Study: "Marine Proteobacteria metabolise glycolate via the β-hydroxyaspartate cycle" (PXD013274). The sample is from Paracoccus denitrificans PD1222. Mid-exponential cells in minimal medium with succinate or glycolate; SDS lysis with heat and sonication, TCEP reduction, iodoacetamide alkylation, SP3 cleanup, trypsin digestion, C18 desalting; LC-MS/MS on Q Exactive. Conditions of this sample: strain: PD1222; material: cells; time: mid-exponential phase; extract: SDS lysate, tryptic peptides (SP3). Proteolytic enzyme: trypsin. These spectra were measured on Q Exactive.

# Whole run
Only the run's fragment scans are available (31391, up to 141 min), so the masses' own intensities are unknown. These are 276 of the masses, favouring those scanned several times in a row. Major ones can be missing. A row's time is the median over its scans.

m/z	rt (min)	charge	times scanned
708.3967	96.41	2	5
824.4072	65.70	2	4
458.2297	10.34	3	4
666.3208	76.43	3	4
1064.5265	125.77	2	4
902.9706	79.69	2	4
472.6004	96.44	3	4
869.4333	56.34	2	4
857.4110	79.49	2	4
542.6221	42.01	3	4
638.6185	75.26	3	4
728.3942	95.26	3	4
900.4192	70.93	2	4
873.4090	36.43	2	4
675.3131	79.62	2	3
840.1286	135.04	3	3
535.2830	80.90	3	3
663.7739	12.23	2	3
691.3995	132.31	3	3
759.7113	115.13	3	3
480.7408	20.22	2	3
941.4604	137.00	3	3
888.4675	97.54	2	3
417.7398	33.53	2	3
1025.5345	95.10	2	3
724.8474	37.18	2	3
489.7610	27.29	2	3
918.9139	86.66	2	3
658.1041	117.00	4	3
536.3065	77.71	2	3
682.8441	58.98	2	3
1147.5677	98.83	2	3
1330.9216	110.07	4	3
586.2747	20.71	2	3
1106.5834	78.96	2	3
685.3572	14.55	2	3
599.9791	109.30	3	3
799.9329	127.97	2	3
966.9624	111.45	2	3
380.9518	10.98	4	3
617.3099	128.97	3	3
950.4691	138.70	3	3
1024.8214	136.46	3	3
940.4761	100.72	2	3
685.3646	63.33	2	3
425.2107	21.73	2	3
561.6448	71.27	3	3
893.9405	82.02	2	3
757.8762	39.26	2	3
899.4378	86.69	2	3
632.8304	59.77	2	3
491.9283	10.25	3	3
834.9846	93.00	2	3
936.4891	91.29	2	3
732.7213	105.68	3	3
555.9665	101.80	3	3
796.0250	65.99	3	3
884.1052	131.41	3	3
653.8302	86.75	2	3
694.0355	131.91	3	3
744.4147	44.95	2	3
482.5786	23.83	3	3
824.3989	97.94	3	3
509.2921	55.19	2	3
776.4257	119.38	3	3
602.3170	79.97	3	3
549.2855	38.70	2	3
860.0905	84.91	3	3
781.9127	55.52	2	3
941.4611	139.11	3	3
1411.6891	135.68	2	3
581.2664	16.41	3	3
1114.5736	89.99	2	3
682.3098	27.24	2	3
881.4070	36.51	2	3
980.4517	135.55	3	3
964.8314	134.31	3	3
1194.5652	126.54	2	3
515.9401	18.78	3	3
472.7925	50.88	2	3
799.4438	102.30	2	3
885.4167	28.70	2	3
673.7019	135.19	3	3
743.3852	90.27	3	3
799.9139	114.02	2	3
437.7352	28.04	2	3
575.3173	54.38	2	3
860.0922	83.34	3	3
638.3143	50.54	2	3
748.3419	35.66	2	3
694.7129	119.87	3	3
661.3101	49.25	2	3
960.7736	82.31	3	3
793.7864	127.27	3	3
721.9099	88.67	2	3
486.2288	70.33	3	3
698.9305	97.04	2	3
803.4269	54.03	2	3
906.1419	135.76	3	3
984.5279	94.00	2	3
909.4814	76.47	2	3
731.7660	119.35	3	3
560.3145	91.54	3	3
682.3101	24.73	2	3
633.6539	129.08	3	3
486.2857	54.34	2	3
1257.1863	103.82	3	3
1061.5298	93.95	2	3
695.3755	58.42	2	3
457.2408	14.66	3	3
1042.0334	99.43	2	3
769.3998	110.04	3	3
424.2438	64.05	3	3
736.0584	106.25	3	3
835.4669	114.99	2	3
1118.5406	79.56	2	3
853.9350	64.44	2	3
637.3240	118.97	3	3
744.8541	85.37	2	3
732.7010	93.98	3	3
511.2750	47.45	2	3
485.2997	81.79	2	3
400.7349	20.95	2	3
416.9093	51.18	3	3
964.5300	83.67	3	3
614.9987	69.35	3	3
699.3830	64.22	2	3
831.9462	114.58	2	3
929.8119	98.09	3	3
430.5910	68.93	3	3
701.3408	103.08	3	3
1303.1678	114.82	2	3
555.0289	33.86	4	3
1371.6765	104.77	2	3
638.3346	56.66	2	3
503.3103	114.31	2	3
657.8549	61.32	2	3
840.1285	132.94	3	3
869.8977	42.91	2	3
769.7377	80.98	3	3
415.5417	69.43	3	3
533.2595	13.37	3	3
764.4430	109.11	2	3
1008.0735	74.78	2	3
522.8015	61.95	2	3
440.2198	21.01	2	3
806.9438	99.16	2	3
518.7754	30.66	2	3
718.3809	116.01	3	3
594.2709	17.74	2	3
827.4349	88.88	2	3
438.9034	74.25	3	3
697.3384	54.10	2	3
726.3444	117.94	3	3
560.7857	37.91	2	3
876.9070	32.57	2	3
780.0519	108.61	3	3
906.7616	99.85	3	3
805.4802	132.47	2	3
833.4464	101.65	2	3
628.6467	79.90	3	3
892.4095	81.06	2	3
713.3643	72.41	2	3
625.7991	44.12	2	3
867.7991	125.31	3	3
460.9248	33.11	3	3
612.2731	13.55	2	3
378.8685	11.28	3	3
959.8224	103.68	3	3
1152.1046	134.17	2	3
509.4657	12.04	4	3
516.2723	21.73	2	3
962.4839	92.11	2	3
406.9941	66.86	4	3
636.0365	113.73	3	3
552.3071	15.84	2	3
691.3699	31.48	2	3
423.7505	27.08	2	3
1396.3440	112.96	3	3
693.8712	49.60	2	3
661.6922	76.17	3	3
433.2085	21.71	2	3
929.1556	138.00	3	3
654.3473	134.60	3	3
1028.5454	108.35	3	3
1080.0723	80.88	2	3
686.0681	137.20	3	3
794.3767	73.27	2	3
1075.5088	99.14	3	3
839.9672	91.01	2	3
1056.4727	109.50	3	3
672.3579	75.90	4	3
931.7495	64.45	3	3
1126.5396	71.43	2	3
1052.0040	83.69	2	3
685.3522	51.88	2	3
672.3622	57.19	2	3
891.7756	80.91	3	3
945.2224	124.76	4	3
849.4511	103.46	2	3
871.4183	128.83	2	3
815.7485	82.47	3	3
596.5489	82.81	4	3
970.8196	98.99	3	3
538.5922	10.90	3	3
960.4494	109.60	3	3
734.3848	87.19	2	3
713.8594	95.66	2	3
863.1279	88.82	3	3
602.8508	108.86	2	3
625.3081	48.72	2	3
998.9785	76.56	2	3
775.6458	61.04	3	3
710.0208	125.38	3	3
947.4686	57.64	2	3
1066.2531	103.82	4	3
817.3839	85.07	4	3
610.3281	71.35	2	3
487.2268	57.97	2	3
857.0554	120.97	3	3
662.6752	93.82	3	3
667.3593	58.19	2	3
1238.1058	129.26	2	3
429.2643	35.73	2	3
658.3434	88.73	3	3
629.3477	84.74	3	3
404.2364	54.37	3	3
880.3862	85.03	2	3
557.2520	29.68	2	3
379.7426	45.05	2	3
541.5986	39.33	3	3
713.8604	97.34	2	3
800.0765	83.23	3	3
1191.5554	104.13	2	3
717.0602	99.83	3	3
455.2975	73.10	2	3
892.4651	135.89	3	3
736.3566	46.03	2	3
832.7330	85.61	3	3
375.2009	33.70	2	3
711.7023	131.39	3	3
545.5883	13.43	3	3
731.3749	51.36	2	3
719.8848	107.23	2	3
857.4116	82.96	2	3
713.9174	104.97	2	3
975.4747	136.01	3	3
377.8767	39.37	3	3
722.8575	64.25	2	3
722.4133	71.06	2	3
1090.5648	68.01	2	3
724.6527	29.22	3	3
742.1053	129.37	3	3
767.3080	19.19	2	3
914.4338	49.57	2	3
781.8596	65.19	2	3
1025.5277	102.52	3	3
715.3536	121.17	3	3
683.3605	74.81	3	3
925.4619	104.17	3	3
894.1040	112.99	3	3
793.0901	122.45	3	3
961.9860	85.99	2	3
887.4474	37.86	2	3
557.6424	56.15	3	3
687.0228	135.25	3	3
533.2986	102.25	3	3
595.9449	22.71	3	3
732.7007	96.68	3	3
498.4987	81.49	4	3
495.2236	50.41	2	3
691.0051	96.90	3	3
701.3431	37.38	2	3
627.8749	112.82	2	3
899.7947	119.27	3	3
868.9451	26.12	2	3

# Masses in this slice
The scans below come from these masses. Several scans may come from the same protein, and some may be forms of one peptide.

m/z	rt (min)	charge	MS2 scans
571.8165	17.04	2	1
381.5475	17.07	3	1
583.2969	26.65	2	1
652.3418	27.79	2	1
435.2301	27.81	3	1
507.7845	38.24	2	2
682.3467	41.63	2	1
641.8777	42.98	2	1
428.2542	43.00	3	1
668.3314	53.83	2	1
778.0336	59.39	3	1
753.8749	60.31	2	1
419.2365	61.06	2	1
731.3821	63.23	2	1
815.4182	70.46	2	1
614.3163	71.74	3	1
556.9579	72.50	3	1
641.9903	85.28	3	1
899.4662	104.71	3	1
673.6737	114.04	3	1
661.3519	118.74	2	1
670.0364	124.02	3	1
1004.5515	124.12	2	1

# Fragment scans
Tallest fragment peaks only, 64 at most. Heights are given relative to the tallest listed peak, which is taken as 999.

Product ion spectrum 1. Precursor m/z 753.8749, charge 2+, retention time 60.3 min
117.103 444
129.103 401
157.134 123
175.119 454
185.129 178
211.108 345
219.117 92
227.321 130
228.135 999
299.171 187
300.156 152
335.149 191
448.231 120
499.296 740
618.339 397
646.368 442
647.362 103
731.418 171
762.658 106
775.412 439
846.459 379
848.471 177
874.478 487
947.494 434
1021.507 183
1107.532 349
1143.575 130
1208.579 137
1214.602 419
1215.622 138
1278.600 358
Proposed sequence: IANTC[Carbamidomethyl]TDLGLIC[Carbamidomethyl]R
How sure: 99%
Peak annotations: a2 157.134, y1 175.119, b2 185.129, b3 299.171, y2 335.149, y3 448.231, y5 618.339, y6 731.418, y7 846.459, y8 947.494, y9 1107.532, y10 1208.579

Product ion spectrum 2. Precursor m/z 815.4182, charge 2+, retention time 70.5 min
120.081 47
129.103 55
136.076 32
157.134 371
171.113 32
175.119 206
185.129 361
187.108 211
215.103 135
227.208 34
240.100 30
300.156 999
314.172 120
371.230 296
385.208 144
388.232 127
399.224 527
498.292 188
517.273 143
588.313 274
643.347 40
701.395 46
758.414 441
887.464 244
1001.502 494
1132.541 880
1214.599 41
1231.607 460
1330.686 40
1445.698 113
Proposed sequence: AIDVVMNEGLAENVR
How sure: 99%
Peak annotations: a2 157.134, internal GL 171.113, y1 175.119, b2 185.129, internal DV-CO 187.108, internal DV 215.103, b3 300.156, internal DVV 314.172, a4 371.230, y3 388.232, b4 399.224, b5 498.292, y4 517.273, y5 588.313, y6 701.395, y7 758.414, y8 887.464, y9 1001.502, y10 1132.541, y11 1231.607, y12 1330.686, y13 1445.698

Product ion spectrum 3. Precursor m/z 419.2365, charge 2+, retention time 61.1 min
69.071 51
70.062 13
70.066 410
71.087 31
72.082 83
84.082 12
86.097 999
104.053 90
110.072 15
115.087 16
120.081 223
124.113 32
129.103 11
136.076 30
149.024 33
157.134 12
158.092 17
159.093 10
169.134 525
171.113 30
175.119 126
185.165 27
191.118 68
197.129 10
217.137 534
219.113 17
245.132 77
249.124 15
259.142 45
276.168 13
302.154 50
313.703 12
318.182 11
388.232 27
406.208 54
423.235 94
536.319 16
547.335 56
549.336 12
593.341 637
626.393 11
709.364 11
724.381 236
Proposed sequence: IMGIFTR
How sure: 99%
Peak annotations: imm. L/I 86.097, imm. M 104.053, imm. F 120.081, y1-NH3 158.092, internal GI 171.113, y1 175.119, a2 217.137, b2 245.132, internal FT 249.124, y2-NH3 259.142, y2 276.168, b3 302.154, internal GIF 318.182, y3-NH3 406.208, y3 423.235, y4 536.319, y5 593.341, y6 724.381

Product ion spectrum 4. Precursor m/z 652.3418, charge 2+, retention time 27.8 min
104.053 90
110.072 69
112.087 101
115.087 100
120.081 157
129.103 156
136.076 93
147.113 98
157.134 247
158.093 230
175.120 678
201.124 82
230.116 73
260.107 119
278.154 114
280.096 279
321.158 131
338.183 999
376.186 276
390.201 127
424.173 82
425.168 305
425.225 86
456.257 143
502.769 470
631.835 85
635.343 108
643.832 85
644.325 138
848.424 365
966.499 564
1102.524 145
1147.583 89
Proposed sequence: IADRPNIGEYR
How sure: 99%
Peak annotations: imm. R-NH3 112.087, imm. Y 136.076, a2 157.134, y1-NH3 158.093, y1 175.120, y2-NH3 321.158, y2 338.183, y6^2 376.186, b4 456.257, y8^2 502.769, prec-NH3^2 643.832, y7 848.424, b9 966.499, y9-NH3 1102.524

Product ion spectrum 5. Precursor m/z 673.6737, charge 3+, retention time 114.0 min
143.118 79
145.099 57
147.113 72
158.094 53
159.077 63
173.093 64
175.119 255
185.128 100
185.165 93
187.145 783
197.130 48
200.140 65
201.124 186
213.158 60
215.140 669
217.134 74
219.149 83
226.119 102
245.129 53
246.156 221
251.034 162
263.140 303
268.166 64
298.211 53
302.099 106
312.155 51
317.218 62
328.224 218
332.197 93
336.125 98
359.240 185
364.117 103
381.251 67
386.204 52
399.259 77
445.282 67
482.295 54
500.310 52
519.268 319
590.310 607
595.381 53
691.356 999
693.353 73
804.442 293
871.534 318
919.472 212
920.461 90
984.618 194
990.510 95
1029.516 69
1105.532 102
Proposed sequence: TLLATLDDADADLTAC[Carbamidomethyl]LAR
How sure: 99%
Peak annotations: internal AT-CO 145.099, y1-NH3 158.094, internal AT 173.093, y1 175.119, internal LA 185.128, a2 187.145, b2-H2O 197.130, b2 215.140, y2 246.156, internal LLA 298.211, internal DDA 302.099, b3 328.224, y3 359.240, b4-H2O 381.251, b4 399.259, b5-H2O 482.295, b5 500.310, y4 519.268, y5 590.310, b6-H2O 595.381, y6 691.356, y7 804.442, y8 919.472, y9 990.510, b10 1029.516, y10 1105.532

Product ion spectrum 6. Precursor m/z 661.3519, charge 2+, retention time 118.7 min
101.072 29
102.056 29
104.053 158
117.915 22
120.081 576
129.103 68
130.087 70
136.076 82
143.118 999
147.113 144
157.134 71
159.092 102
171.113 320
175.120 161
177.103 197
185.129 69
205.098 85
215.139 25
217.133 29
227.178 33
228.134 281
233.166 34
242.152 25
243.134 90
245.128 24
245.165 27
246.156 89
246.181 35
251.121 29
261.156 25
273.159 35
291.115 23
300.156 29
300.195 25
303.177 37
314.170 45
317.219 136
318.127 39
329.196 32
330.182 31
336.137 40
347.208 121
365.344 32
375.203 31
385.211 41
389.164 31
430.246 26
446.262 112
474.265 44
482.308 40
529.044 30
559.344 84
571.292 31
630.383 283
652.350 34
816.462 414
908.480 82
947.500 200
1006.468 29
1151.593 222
Proposed sequence: GIGFMWALEAVK
How sure: 99%
Peak annotations: imm. E 102.056, imm. M 104.053, imm. F 120.081, y1-H2O 129.103, y1-NH3 130.087, a2 143.118, y1 147.113, internal AL-CO 157.134, imm. W 159.092, b2 171.113, internal GF-CO 177.103, internal AL 185.129, internal GF 205.098, internal LE-CO 215.139, b3 228.134, internal LE 243.134, y2 246.181, internal EAV 300.156, y3-NH3 300.195, internal ALE 314.170, y3 317.219, internal MW 318.127, internal GFM 336.137, a4 347.208, b4 375.203, internal ALEA 385.211, internal MWA 389.164, y4 446.262, y5 559.344, y6 630.383, prec-H2O^2 652.350, y7 816.462, y8 947.500, y10 1151.593

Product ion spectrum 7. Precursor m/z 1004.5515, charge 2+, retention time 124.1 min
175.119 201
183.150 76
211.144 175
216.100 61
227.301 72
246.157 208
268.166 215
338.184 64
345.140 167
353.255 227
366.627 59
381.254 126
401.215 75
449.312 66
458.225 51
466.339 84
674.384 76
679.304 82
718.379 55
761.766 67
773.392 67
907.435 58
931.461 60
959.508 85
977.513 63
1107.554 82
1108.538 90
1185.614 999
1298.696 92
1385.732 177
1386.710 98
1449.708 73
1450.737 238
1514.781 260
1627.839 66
Proposed sequence: LGPLIESLPEGLDTLVGER
How sure: 98%
Peak annotations: y1 175.119, internal PL-CO 183.150, internal PL 211.144, b3 268.166, a4 353.255, b4 381.254, y6 674.384, y9 959.508, y11 1185.614, y12 1298.696, y13 1385.732, y14 1514.781, y15 1627.839

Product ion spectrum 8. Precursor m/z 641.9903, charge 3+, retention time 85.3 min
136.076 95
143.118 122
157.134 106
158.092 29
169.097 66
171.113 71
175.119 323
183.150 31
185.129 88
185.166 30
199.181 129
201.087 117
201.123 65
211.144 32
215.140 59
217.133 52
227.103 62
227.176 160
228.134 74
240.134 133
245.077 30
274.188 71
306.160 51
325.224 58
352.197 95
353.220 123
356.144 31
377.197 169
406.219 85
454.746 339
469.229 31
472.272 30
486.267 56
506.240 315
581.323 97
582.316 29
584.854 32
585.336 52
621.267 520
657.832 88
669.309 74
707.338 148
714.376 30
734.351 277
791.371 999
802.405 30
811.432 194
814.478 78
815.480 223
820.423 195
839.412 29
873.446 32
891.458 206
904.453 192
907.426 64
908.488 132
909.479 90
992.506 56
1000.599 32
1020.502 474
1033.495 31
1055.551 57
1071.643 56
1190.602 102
Proposed sequence: LTHPEELAELGLDEAMR
How sure: 99%
Peak annotations: internal LG-CO 143.118, internal LA-CO 157.134, y1-NH3 158.092, internal LG 171.113, y1 175.119, internal LA 185.129, internal AE 201.087, b2 215.140, internal PE 227.103, internal DE 245.077, y2 306.160, b3 352.197, internal PEE 356.144, y3 377.197, internal PEEL 469.229, y4 506.240, y5 621.267, internal PEELAE 669.309, b6 707.338, y6 734.351, y7 791.371, b7-H2O 802.405, b7 820.423, b8-H2O 873.446, b8 891.458, y8 904.453, a9 992.506, b9 1020.502, y9 1033.495, b11 1190.602

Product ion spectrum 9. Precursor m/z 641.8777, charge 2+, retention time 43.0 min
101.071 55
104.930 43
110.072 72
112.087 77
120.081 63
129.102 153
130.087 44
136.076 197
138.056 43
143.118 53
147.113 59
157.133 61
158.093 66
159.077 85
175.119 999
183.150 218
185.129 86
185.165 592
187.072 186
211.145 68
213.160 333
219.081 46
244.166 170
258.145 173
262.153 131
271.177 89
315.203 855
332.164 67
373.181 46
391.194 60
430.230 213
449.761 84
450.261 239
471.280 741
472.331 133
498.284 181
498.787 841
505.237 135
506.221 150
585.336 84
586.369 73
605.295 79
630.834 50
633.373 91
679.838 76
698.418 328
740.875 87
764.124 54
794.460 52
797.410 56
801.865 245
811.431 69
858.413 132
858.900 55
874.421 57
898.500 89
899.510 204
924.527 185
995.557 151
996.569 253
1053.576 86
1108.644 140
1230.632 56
Proposed sequence: VLESRPELALR
How sure: 99%
Peak annotations: imm. R-NH3 112.087, internal LA-CO 157.133, y1-NH3 158.093, y1 175.119, internal LA 185.129, a2 185.165, b2 213.160, y2-NH3 271.177, internal ESR 373.181, y8^2 471.280, y4 472.331, b9^2 498.284, b5 585.336, prec-NH3^2 633.373, y6 698.418, b7 811.431, b8 924.527, b9 995.557, y9-NH3 1053.576, b10 1108.644

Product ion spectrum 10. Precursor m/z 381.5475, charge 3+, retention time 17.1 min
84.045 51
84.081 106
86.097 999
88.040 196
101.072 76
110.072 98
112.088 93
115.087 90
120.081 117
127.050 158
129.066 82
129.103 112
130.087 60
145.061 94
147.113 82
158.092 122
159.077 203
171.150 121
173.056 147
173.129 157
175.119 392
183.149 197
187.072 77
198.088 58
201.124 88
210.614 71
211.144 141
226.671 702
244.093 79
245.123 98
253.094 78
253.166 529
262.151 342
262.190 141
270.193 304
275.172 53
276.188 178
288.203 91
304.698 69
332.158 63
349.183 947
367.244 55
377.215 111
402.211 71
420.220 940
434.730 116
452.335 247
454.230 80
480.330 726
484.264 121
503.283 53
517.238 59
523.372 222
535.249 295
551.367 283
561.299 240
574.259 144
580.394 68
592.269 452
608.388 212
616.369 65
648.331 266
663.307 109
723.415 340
Proposed sequence: LRPLAGDASSR
How sure: 99%
Peak annotations: imm. L/I 86.097, imm. D 88.040, internal AG-CO 101.072, imm. R-NH3 112.088, internal AG 129.066, internal GD-CO 145.061, y1-NH3 158.092, internal AS 159.077, internal GD 173.056, y1 175.119, internal PL-CO 183.149, internal DA 187.072, y4^2 210.614, internal PL 211.144, internal AGD 244.093, y2-NH3 245.123, b2-NH3 253.166, y2 262.151, b2 270.193, b5^2 276.188, b6^2 304.698, y7^2 332.158, y3 349.183, b3 367.244, y4-H2O 402.211, y4 420.220, a4 452.335, internal PLAGD 454.230, b4 480.330, y5-H2O 517.238, a5 523.372, y5 535.249, b5 551.367, y6-H2O 574.259, a6 580.394, y6 592.269, b6 608.388, y7 663.307, b7 723.415

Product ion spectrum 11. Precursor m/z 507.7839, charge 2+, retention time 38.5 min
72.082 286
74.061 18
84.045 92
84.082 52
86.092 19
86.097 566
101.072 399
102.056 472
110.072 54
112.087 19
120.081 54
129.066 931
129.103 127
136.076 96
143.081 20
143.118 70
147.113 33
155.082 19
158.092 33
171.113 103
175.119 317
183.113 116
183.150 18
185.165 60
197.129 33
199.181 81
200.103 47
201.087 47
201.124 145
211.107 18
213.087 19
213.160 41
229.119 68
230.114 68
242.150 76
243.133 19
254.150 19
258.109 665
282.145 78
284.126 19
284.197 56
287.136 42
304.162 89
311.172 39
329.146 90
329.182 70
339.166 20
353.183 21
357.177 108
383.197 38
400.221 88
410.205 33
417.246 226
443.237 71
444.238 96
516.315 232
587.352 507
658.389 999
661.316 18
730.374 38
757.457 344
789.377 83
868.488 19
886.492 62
Proposed sequence: GAEVAAVIER
How sure: 99%
Peak annotations: imm. V 72.082, imm. E-H2O 84.045, imm. L/I 86.097, a2 101.072, imm. E 102.056, imm. R-NH3 112.087, b2 129.066, internal AA 143.081, internal VA-CO 143.118, y1-NH3 158.092, internal VA 171.113, y1 175.119, internal VI-CO 185.165, internal AE 201.087, internal EV-CO 201.124, internal EV-H2O 211.107, internal VI 213.160, internal EV 229.119, a3 230.114, internal VAA 242.150, internal IE 243.133, b3 258.109, internal AVI 284.197, y2-NH3 287.136, y2 304.162, a4 329.182, b4-H2O 339.166, b4 357.177, y3-NH3 400.221, b5-H2O 410.205, y3 417.246, y4 516.315, y5 587.352, y6 658.389, y7 757.457, y8-H2O 868.488, y8 886.492

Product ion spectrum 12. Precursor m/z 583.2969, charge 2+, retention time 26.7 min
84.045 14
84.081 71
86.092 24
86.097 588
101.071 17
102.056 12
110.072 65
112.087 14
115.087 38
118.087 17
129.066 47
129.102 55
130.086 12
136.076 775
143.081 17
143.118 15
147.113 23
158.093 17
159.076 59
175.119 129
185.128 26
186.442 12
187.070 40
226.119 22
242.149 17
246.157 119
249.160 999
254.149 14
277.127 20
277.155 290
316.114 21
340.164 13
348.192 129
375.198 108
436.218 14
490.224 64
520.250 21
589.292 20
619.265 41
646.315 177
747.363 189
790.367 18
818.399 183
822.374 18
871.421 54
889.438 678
Proposed sequence: YIAATGVDEAR
How sure: 99%
Peak annotations: imm. E-H2O 84.045, imm. L/I 86.097, imm. E 102.056, imm. R-NH3 112.087, internal AA-CO 115.087, imm. Y 136.076, internal AA 143.081, y1-NH3 158.093, internal TG 159.076, y1 175.119, internal IA 185.128, y2 246.157, a2 249.160, b2 277.155, internal DEA 316.114, b3 348.192, y3 375.198, y9-H2O^2 436.218, y4 490.224, y5 589.292, y6 646.315, y7 747.363, y8 818.399, y9-H2O 871.421, y9 889.438

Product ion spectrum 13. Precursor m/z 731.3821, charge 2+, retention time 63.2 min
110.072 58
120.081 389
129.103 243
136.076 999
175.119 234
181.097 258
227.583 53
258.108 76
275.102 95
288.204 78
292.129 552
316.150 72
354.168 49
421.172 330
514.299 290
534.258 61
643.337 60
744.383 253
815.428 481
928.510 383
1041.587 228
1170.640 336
Proposed sequence: YQELLATEPEIR
How sure: 99%
Peak annotations: imm. Y 136.076, y1 175.119, internal QE 258.108, b2-NH3 275.102, y2 288.204, b2 292.129, b3 421.172, y4 514.299, b4 534.258, y5 643.337, y6 744.383, y7 815.428, y8 928.510, y9 1041.587, y10 1170.640

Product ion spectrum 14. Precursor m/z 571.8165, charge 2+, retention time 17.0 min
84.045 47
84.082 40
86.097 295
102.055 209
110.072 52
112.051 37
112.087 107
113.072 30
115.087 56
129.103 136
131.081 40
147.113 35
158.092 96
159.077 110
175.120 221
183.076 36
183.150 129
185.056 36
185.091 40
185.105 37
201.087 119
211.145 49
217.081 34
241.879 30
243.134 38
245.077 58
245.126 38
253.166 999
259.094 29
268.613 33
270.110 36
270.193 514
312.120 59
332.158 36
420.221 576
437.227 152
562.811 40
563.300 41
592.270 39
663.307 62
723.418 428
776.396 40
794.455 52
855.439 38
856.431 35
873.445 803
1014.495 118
Same neutral mass as scan 10, in a different charge state and at about the same time. The peaks in common include that scan's b2, b7, y1, y4, y6, y7 and y7^2.
Proposed sequence: LRPLAGDASSR
How sure: 99%
Peak annotations: imm. L/I 86.097, imm. R-NH3 112.087, internal AS-CO 131.081, y1-NH3 158.092, internal AS 159.077, y1 175.120, internal PL-CO 183.150, internal PL 211.145, y2-NH3 245.126, b2-NH3 253.166, b2 270.193, y7^2 332.158, y4 420.221, y9^2 437.227, prec-H2O^2 562.811, prec-NH3^2 563.300, y6 592.270, y7 663.307, b7 723.418, y8 776.396, b8 794.455, y9-H2O 855.439, y9 873.445

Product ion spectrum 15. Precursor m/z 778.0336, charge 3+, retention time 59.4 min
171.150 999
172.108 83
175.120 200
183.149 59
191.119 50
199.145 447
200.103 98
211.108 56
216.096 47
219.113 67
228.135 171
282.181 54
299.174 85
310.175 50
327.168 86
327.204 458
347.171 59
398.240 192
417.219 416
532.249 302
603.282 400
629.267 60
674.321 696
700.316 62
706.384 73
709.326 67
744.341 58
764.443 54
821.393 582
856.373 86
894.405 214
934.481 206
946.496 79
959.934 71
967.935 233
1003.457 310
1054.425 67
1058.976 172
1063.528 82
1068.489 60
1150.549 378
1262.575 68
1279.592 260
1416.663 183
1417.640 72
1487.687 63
Proposed sequence: VVQAFGNEAHESELFAADNQR
How sure: 99%
Peak annotations: a2 171.150, internal QA-CO 172.108, y1 175.120, internal AF-CO 191.119, b2 199.145, internal QA 200.103, internal AF 219.113, internal VQ 228.135, internal VQA 299.174, b3-NH3 310.175, b3 327.204, internal QAF 347.171, b4 398.240, y3 417.219, y4 532.249, y5 603.282, y6 674.321, y12-NH3^2 700.316, y13^2 744.341, y7 821.393, y16^2 894.405, y8 934.481, y17^2 967.935, y18^2 1003.457, y19-NH3^2 1058.976, y9 1063.528, y10 1150.549, y11-NH3 1262.575, y11 1279.592, y12 1416.663, y13 1487.687

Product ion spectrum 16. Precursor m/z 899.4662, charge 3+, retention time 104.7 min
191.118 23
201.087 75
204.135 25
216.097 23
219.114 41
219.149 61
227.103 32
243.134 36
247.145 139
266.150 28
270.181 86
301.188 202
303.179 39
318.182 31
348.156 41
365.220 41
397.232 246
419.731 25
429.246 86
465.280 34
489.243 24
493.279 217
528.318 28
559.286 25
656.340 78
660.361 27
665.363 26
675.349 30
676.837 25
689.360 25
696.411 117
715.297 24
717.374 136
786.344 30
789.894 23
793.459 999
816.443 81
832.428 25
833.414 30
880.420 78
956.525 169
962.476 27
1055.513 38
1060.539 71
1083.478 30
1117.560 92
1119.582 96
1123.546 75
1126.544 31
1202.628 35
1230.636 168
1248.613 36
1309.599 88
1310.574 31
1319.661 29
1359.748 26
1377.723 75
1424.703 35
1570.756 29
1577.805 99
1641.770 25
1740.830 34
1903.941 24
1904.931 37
Proposed sequence: LDGPELAHQVGLFAEYYPPAVGAPGK
How sure: 99%
Peak annotations: internal FA-CO 191.118, internal AE 201.087, y2 204.135, internal FA 219.114, internal PE 227.103, internal EL 243.134, internal PPA 266.150, internal VGL 270.181, y3 301.188, internal GLF 318.182, internal FAE 348.156, internal PPAV 365.220, y9^2 397.232, y5 429.246, internal PPAVGA 493.279, y6 528.318, b11^2 559.286, b13^2 689.360, y8 696.411, y9 793.459, b8 833.414, y10 956.525, b10 1060.539, b11 1117.560, y11 1119.582, b12 1230.636, y12 1248.613, y13 1319.661, b13 1377.723, b15 1577.805, b16 1740.830, b17 1903.941, b17 isotope 1904.931

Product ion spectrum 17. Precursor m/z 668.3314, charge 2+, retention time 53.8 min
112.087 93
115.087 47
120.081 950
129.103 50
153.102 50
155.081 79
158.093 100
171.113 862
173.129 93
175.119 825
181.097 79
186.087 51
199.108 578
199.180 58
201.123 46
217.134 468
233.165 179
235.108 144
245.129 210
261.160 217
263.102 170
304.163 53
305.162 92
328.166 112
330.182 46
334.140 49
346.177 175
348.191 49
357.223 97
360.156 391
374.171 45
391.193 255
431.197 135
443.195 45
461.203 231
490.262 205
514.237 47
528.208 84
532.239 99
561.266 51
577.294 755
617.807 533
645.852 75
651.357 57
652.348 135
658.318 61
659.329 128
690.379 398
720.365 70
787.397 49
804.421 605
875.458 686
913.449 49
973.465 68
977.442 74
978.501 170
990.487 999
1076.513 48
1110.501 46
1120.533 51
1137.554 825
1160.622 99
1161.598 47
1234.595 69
Proposed sequence: TPFDANLSVSER
How sure: 99%
Peak annotations: imm. R-NH3 112.087, imm. F 120.081, y1-NH3 158.093, a2 171.113, internal LS-CO 173.129, y1 175.119, b2-H2O 181.097, internal AN 186.087, b2 199.108, internal LS 201.123, internal PF-CO 217.134, internal FD-CO 235.108, internal PF 245.129, internal FD 263.102, y2 304.163, b3-H2O 328.166, internal FDA 334.140, b3 346.177, internal PFD 360.156, y3-NH3 374.171, y3 391.193, b4-H2O 443.195, b4 461.203, y4 490.262, b5 532.239, y5 577.294, y11^2 617.807, internal PFDANL 658.318, prec-H2O^2 659.329, y6 690.379, y7-NH3 787.397, y7 804.421, y8 875.458, y9-NH3 973.465, y9 990.487, y10-NH3 1120.533, y10 1137.554

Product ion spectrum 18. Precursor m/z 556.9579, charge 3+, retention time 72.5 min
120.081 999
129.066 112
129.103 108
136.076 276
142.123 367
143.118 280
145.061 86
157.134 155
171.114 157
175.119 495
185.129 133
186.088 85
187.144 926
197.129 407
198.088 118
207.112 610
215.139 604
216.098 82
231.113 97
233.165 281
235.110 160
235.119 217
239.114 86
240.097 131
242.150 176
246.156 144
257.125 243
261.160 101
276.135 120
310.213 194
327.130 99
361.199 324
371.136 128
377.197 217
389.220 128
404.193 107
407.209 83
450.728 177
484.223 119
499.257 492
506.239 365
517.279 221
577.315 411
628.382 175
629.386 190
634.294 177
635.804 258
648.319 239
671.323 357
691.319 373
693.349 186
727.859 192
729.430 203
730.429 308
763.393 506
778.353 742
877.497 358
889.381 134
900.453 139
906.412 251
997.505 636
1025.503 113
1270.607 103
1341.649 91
Proposed sequence: ITLAGSEPHWGLMTR
How sure: 99%
Peak annotations: y1 175.119, a2 187.144, b2-H2O 197.129, internal AGS-H2O 198.088, b2 215.139, internal AGS 216.098, internal LAG 242.150, b3-H2O 310.213, y3 407.209, y7^2 450.728, y8^2 499.257, y5 577.315, y11^2 635.804, y12^2 671.323, y13^2 727.859, y6 763.393, y7 900.453, y8 997.505, y11 1270.607, y12 1341.649

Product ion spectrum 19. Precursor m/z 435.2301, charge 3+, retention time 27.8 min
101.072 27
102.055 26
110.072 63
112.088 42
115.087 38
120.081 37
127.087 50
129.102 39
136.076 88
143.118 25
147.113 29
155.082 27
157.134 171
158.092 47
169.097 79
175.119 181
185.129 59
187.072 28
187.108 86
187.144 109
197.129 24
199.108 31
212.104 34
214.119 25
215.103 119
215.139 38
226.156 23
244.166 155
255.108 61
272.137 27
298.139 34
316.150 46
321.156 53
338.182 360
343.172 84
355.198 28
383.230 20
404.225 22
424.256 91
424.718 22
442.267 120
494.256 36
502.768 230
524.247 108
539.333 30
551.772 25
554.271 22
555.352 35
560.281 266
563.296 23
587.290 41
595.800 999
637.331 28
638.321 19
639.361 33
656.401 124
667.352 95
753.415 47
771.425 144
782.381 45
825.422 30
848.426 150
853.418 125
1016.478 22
Same neutral mass as scan 4, in a different charge state and at about the same time. Recurring here: scan 4's y1, y2, y7 and y8^2.
Proposed sequence: IADRPNIGEYR
How sure: 99%
Peak annotations: imm. E 102.055, imm. R-NH3 112.088, imm. Y 136.076, a2 157.134, y1-NH3 158.092, y1 175.119, b2 185.129, internal AD 187.072, internal PN 212.104, internal DR 272.137, y2-NH3 321.156, y2 338.182, internal ADR 343.172, y7^2 424.718, y8-NH3^2 494.256, y8^2 502.768, y4 524.247, y9-NH3^2 551.772, y9^2 560.281, y10-NH3^2 587.290, y10^2 595.800, y5 637.331, a6 639.361, b6 667.352, y7 848.426

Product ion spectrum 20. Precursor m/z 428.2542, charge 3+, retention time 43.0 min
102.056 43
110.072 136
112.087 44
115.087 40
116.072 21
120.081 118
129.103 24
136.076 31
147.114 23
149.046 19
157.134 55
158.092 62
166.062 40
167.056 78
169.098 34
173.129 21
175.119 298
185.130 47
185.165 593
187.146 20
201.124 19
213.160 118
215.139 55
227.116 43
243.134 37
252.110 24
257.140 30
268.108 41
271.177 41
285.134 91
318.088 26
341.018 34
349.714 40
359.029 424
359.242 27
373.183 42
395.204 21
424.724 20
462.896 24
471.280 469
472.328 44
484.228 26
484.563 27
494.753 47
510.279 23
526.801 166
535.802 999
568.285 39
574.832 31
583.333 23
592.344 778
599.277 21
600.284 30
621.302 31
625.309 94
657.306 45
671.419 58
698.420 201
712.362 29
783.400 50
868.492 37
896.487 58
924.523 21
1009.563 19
Same neutral mass as scan 9, at another charge and at about the same time. The peaks in common include that scan's b2, b8, y1, y4, y6 and y8^2.
Proposed sequence: VLESRPELALR
How sure: 99%
Peak annotations: imm. E 102.056, imm. R-NH3 112.087, internal LA-CO 157.134, y1-NH3 158.092, y1 175.119, internal LA 185.130, a2 185.165, b2 213.160, internal LE-CO 215.139, internal LE 243.134, y2-NH3 271.177, y6^2 349.714, y3 359.242, internal ESR 373.183, y8^2 471.280, y4 472.328, y9-H2O^2 526.801, y9^2 535.802, y10-H2O^2 583.333, y10^2 592.344, y6 698.420, b8 924.523

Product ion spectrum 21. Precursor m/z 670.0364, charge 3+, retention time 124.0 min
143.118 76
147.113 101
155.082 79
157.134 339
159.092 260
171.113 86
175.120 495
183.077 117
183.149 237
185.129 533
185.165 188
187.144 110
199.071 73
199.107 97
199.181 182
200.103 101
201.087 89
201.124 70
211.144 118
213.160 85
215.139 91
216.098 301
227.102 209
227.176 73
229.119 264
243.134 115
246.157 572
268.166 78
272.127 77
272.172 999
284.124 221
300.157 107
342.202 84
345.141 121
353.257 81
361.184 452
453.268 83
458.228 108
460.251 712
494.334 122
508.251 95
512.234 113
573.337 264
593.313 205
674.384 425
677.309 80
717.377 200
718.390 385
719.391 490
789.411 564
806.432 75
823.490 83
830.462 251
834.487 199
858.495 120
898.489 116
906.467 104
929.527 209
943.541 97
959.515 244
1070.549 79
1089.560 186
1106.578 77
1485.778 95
Same neutral mass as scan 7, at another charge and at about the same time. The peaks in common include that scan's b3, y1, y6 and y9.
Proposed sequence: LGPLIESLPEGLDTLVGER
How sure: 99%
Peak annotations: a2 143.118, b2 171.113, y1 175.120, b3 268.166, internal PEG 284.124, internal EGL 300.157, y3 361.184, internal PLIE 453.268, y4 460.251, b5 494.334, internal PEGLD 512.234, y5 573.337, y11^2 593.313, y6 674.384, y7 789.411, b8 823.490, y9 959.515, y10-H2O 1070.549
Another precursor seems to contribute: TNELVGWVEATSPLFDAR (3+), giving b2 216.098, y2 246.157, b3 345.141, b4 458.228, y4 508.251, y6 718.390, y8 906.467

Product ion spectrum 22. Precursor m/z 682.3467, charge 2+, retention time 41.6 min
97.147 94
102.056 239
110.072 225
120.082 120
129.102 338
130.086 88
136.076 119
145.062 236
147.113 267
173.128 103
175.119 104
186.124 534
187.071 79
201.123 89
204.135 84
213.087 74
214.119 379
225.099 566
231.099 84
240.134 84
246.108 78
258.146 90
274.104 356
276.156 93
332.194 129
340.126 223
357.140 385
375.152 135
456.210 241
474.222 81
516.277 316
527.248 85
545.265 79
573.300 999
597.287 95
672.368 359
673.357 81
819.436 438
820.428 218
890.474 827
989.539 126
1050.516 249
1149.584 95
Proposed sequence: SGETVAFVGPSGAGK
How sure: 99%
Peak annotations: imm. E 102.056, imm. F 120.082, y1-H2O 129.102, y1-NH3 130.086, b2 145.062, y1 147.113, internal TV-CO 173.128, y2-H2O 186.124, internal GE 187.071, internal TV 201.123, y2 204.135, internal ET-H2O 213.087, internal ET 231.099, a3 246.108, y3-NH3 258.146, b3 274.104, y4 332.194, b4-H2O 357.140, b4 375.152, b5-H2O 456.210, b5 474.222, y6 516.277, b6-H2O 527.248, y7 573.300, y8 672.368, y9 819.436, y10 890.474, y11 989.539

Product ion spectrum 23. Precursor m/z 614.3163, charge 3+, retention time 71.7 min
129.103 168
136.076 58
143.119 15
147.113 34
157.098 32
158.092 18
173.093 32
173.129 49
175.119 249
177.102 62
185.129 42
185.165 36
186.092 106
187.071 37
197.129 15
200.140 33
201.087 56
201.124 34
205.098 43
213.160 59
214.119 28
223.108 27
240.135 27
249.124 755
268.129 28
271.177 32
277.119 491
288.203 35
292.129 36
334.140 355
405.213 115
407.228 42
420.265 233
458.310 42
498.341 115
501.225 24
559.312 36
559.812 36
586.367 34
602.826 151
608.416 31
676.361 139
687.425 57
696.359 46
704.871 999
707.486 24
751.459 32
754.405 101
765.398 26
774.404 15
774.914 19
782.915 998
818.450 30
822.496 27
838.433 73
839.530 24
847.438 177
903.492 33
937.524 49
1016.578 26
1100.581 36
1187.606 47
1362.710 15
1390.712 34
Proposed sequence: FEGVGFSYDANRPILR
How sure: 99%
Peak annotations: internal GV-CO 129.103, imm. Y 136.076, internal GV 157.098, y1-NH3 158.092, y1 175.119, internal GF-CO 177.102, internal EG 187.071, internal GF 205.098, internal GVG 214.119, a2 249.124, y2-NH3 271.177, b2 277.119, y2 288.203, internal GFS 292.129, b3 334.140, y7^2 420.265, y4 498.341, y9^2 559.312, y9^2 isotope 559.812, y10^2 602.826, y11^2 676.361, y12-NH3^2 696.359, y12^2 704.871, y6-NH3 751.459, y13^2 754.405, y14-NH3^2 774.404, y14^2 782.915, y7-NH3 822.496, y15-H2O^2 838.433, y7 839.530, y15^2 847.438, y8-NH3 937.524, y9-NH3 1100.581, y12-H2O 1390.712

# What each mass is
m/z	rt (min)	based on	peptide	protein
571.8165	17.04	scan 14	LRPLAGDASSR	tRNA threonylcarbamoyladenosine biosynthesis protein TsaE (A1B5T7)
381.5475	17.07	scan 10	LRPLAGDASSR	tRNA threonylcarbamoyladenosine biosynthesis protein TsaE (A1B5T7)
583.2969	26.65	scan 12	YIAATGVDEAR	tRNA threonylcarbamoyladenosine biosynthesis protein TsaE (A1B5T7)
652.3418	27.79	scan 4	IADRPNIGEYR	Aminotransferase (A1B956)
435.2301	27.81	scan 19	IADRPNIGEYR	Aminotransferase (A1B956)
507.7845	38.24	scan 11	GAEVAAVIER	tRNA threonylcarbamoyladenosine biosynthesis protein TsaE (A1B5T7)
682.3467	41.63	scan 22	SGETVAFVGPSGAGK	ABC transporter related protein (A1B9S0)
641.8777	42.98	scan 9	VLESRPELALR	tRNA threonylcarbamoyladenosine biosynthesis protein TsaE (A1B5T7)
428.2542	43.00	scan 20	VLESRPELALR	tRNA threonylcarbamoyladenosine biosynthesis protein TsaE (A1B5T7)
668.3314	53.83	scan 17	TPFDANLSVSER	Aminotransferase (A1B956)
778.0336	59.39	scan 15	VVQAFGNEAHESELFAADNQR	ABC transporter related protein (A1B9S0)
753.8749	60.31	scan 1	IANTC[Carbamidomethyl]TDLGLIC[Carbamidomethyl]R	Aminotransferase (A1B956)
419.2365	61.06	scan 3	IMGIFTR	tRNA threonylcarbamoyladenosine biosynthesis protein TsaE (A1B5T7)
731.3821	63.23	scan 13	YQELLATEPEIR	ABC transporter related protein (A1B9S0)
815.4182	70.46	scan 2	AIDVVMNEGLAENVR	Aminotransferase (A1B956)
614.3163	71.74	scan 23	FEGVGFSYDANRPILR	ABC transporter related protein (A1B9S0)
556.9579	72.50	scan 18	ITLAGSEPHWGLMTR	tRNA threonylcarbamoyladenosine biosynthesis protein TsaE (A1B5T7)
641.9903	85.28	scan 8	LTHPEELAELGLDEAMR	tRNA threonylcarbamoyladenosine biosynthesis protein TsaE (A1B5T7)
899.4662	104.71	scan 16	LDGPELAHQVGLFAEYYPPAVGAPGK	tRNA threonylcarbamoyladenosine biosynthesis protein TsaE (A1B5T7)
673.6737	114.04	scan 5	TLLATLDDADADLTAC[Carbamidomethyl]LAR	tRNA threonylcarbamoyladenosine biosynthesis protein TsaE (A1B5T7)
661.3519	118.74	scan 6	GIGFMWALEAVK	Aminotransferase (A1B956)
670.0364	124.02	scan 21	LGPLIESLPEGLDTLVGER	ABC transporter related protein (A1B9S0)
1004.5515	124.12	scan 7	LGPLIESLPEGLDTLVGER	ABC transporter related protein (A1B9S0)

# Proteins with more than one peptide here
- Scans 1, 2, 4, 6, 17 and 19: 5 peptides of Aminotransferase (Pden_3984, A1B956). These scans cover residues 336-350, 363-385 and 391-415 of its 453 residues.
- Scans 3, 5, 8, 9, 10, 11, 12, 14, 16, 18 and 20: 9 peptides of tRNA threonylcarbamoyladenosine biosynthesis protein TsaE (Pden_2797, A1B5T7). These scans cover residues 2-20, 88-104, 139-153, 171-181, 247-257, 281-316, 387-397 and 413-419 of its 472 residues.
- Scans 7, 13, 15, 21, 22 and 23: 5 peptides of ABC transporter related protein (Pden_4200, A1B9S0). These scans cover residues 205-225, 307-318, 335-350, 358-372 and 448-466 of its 566 residues.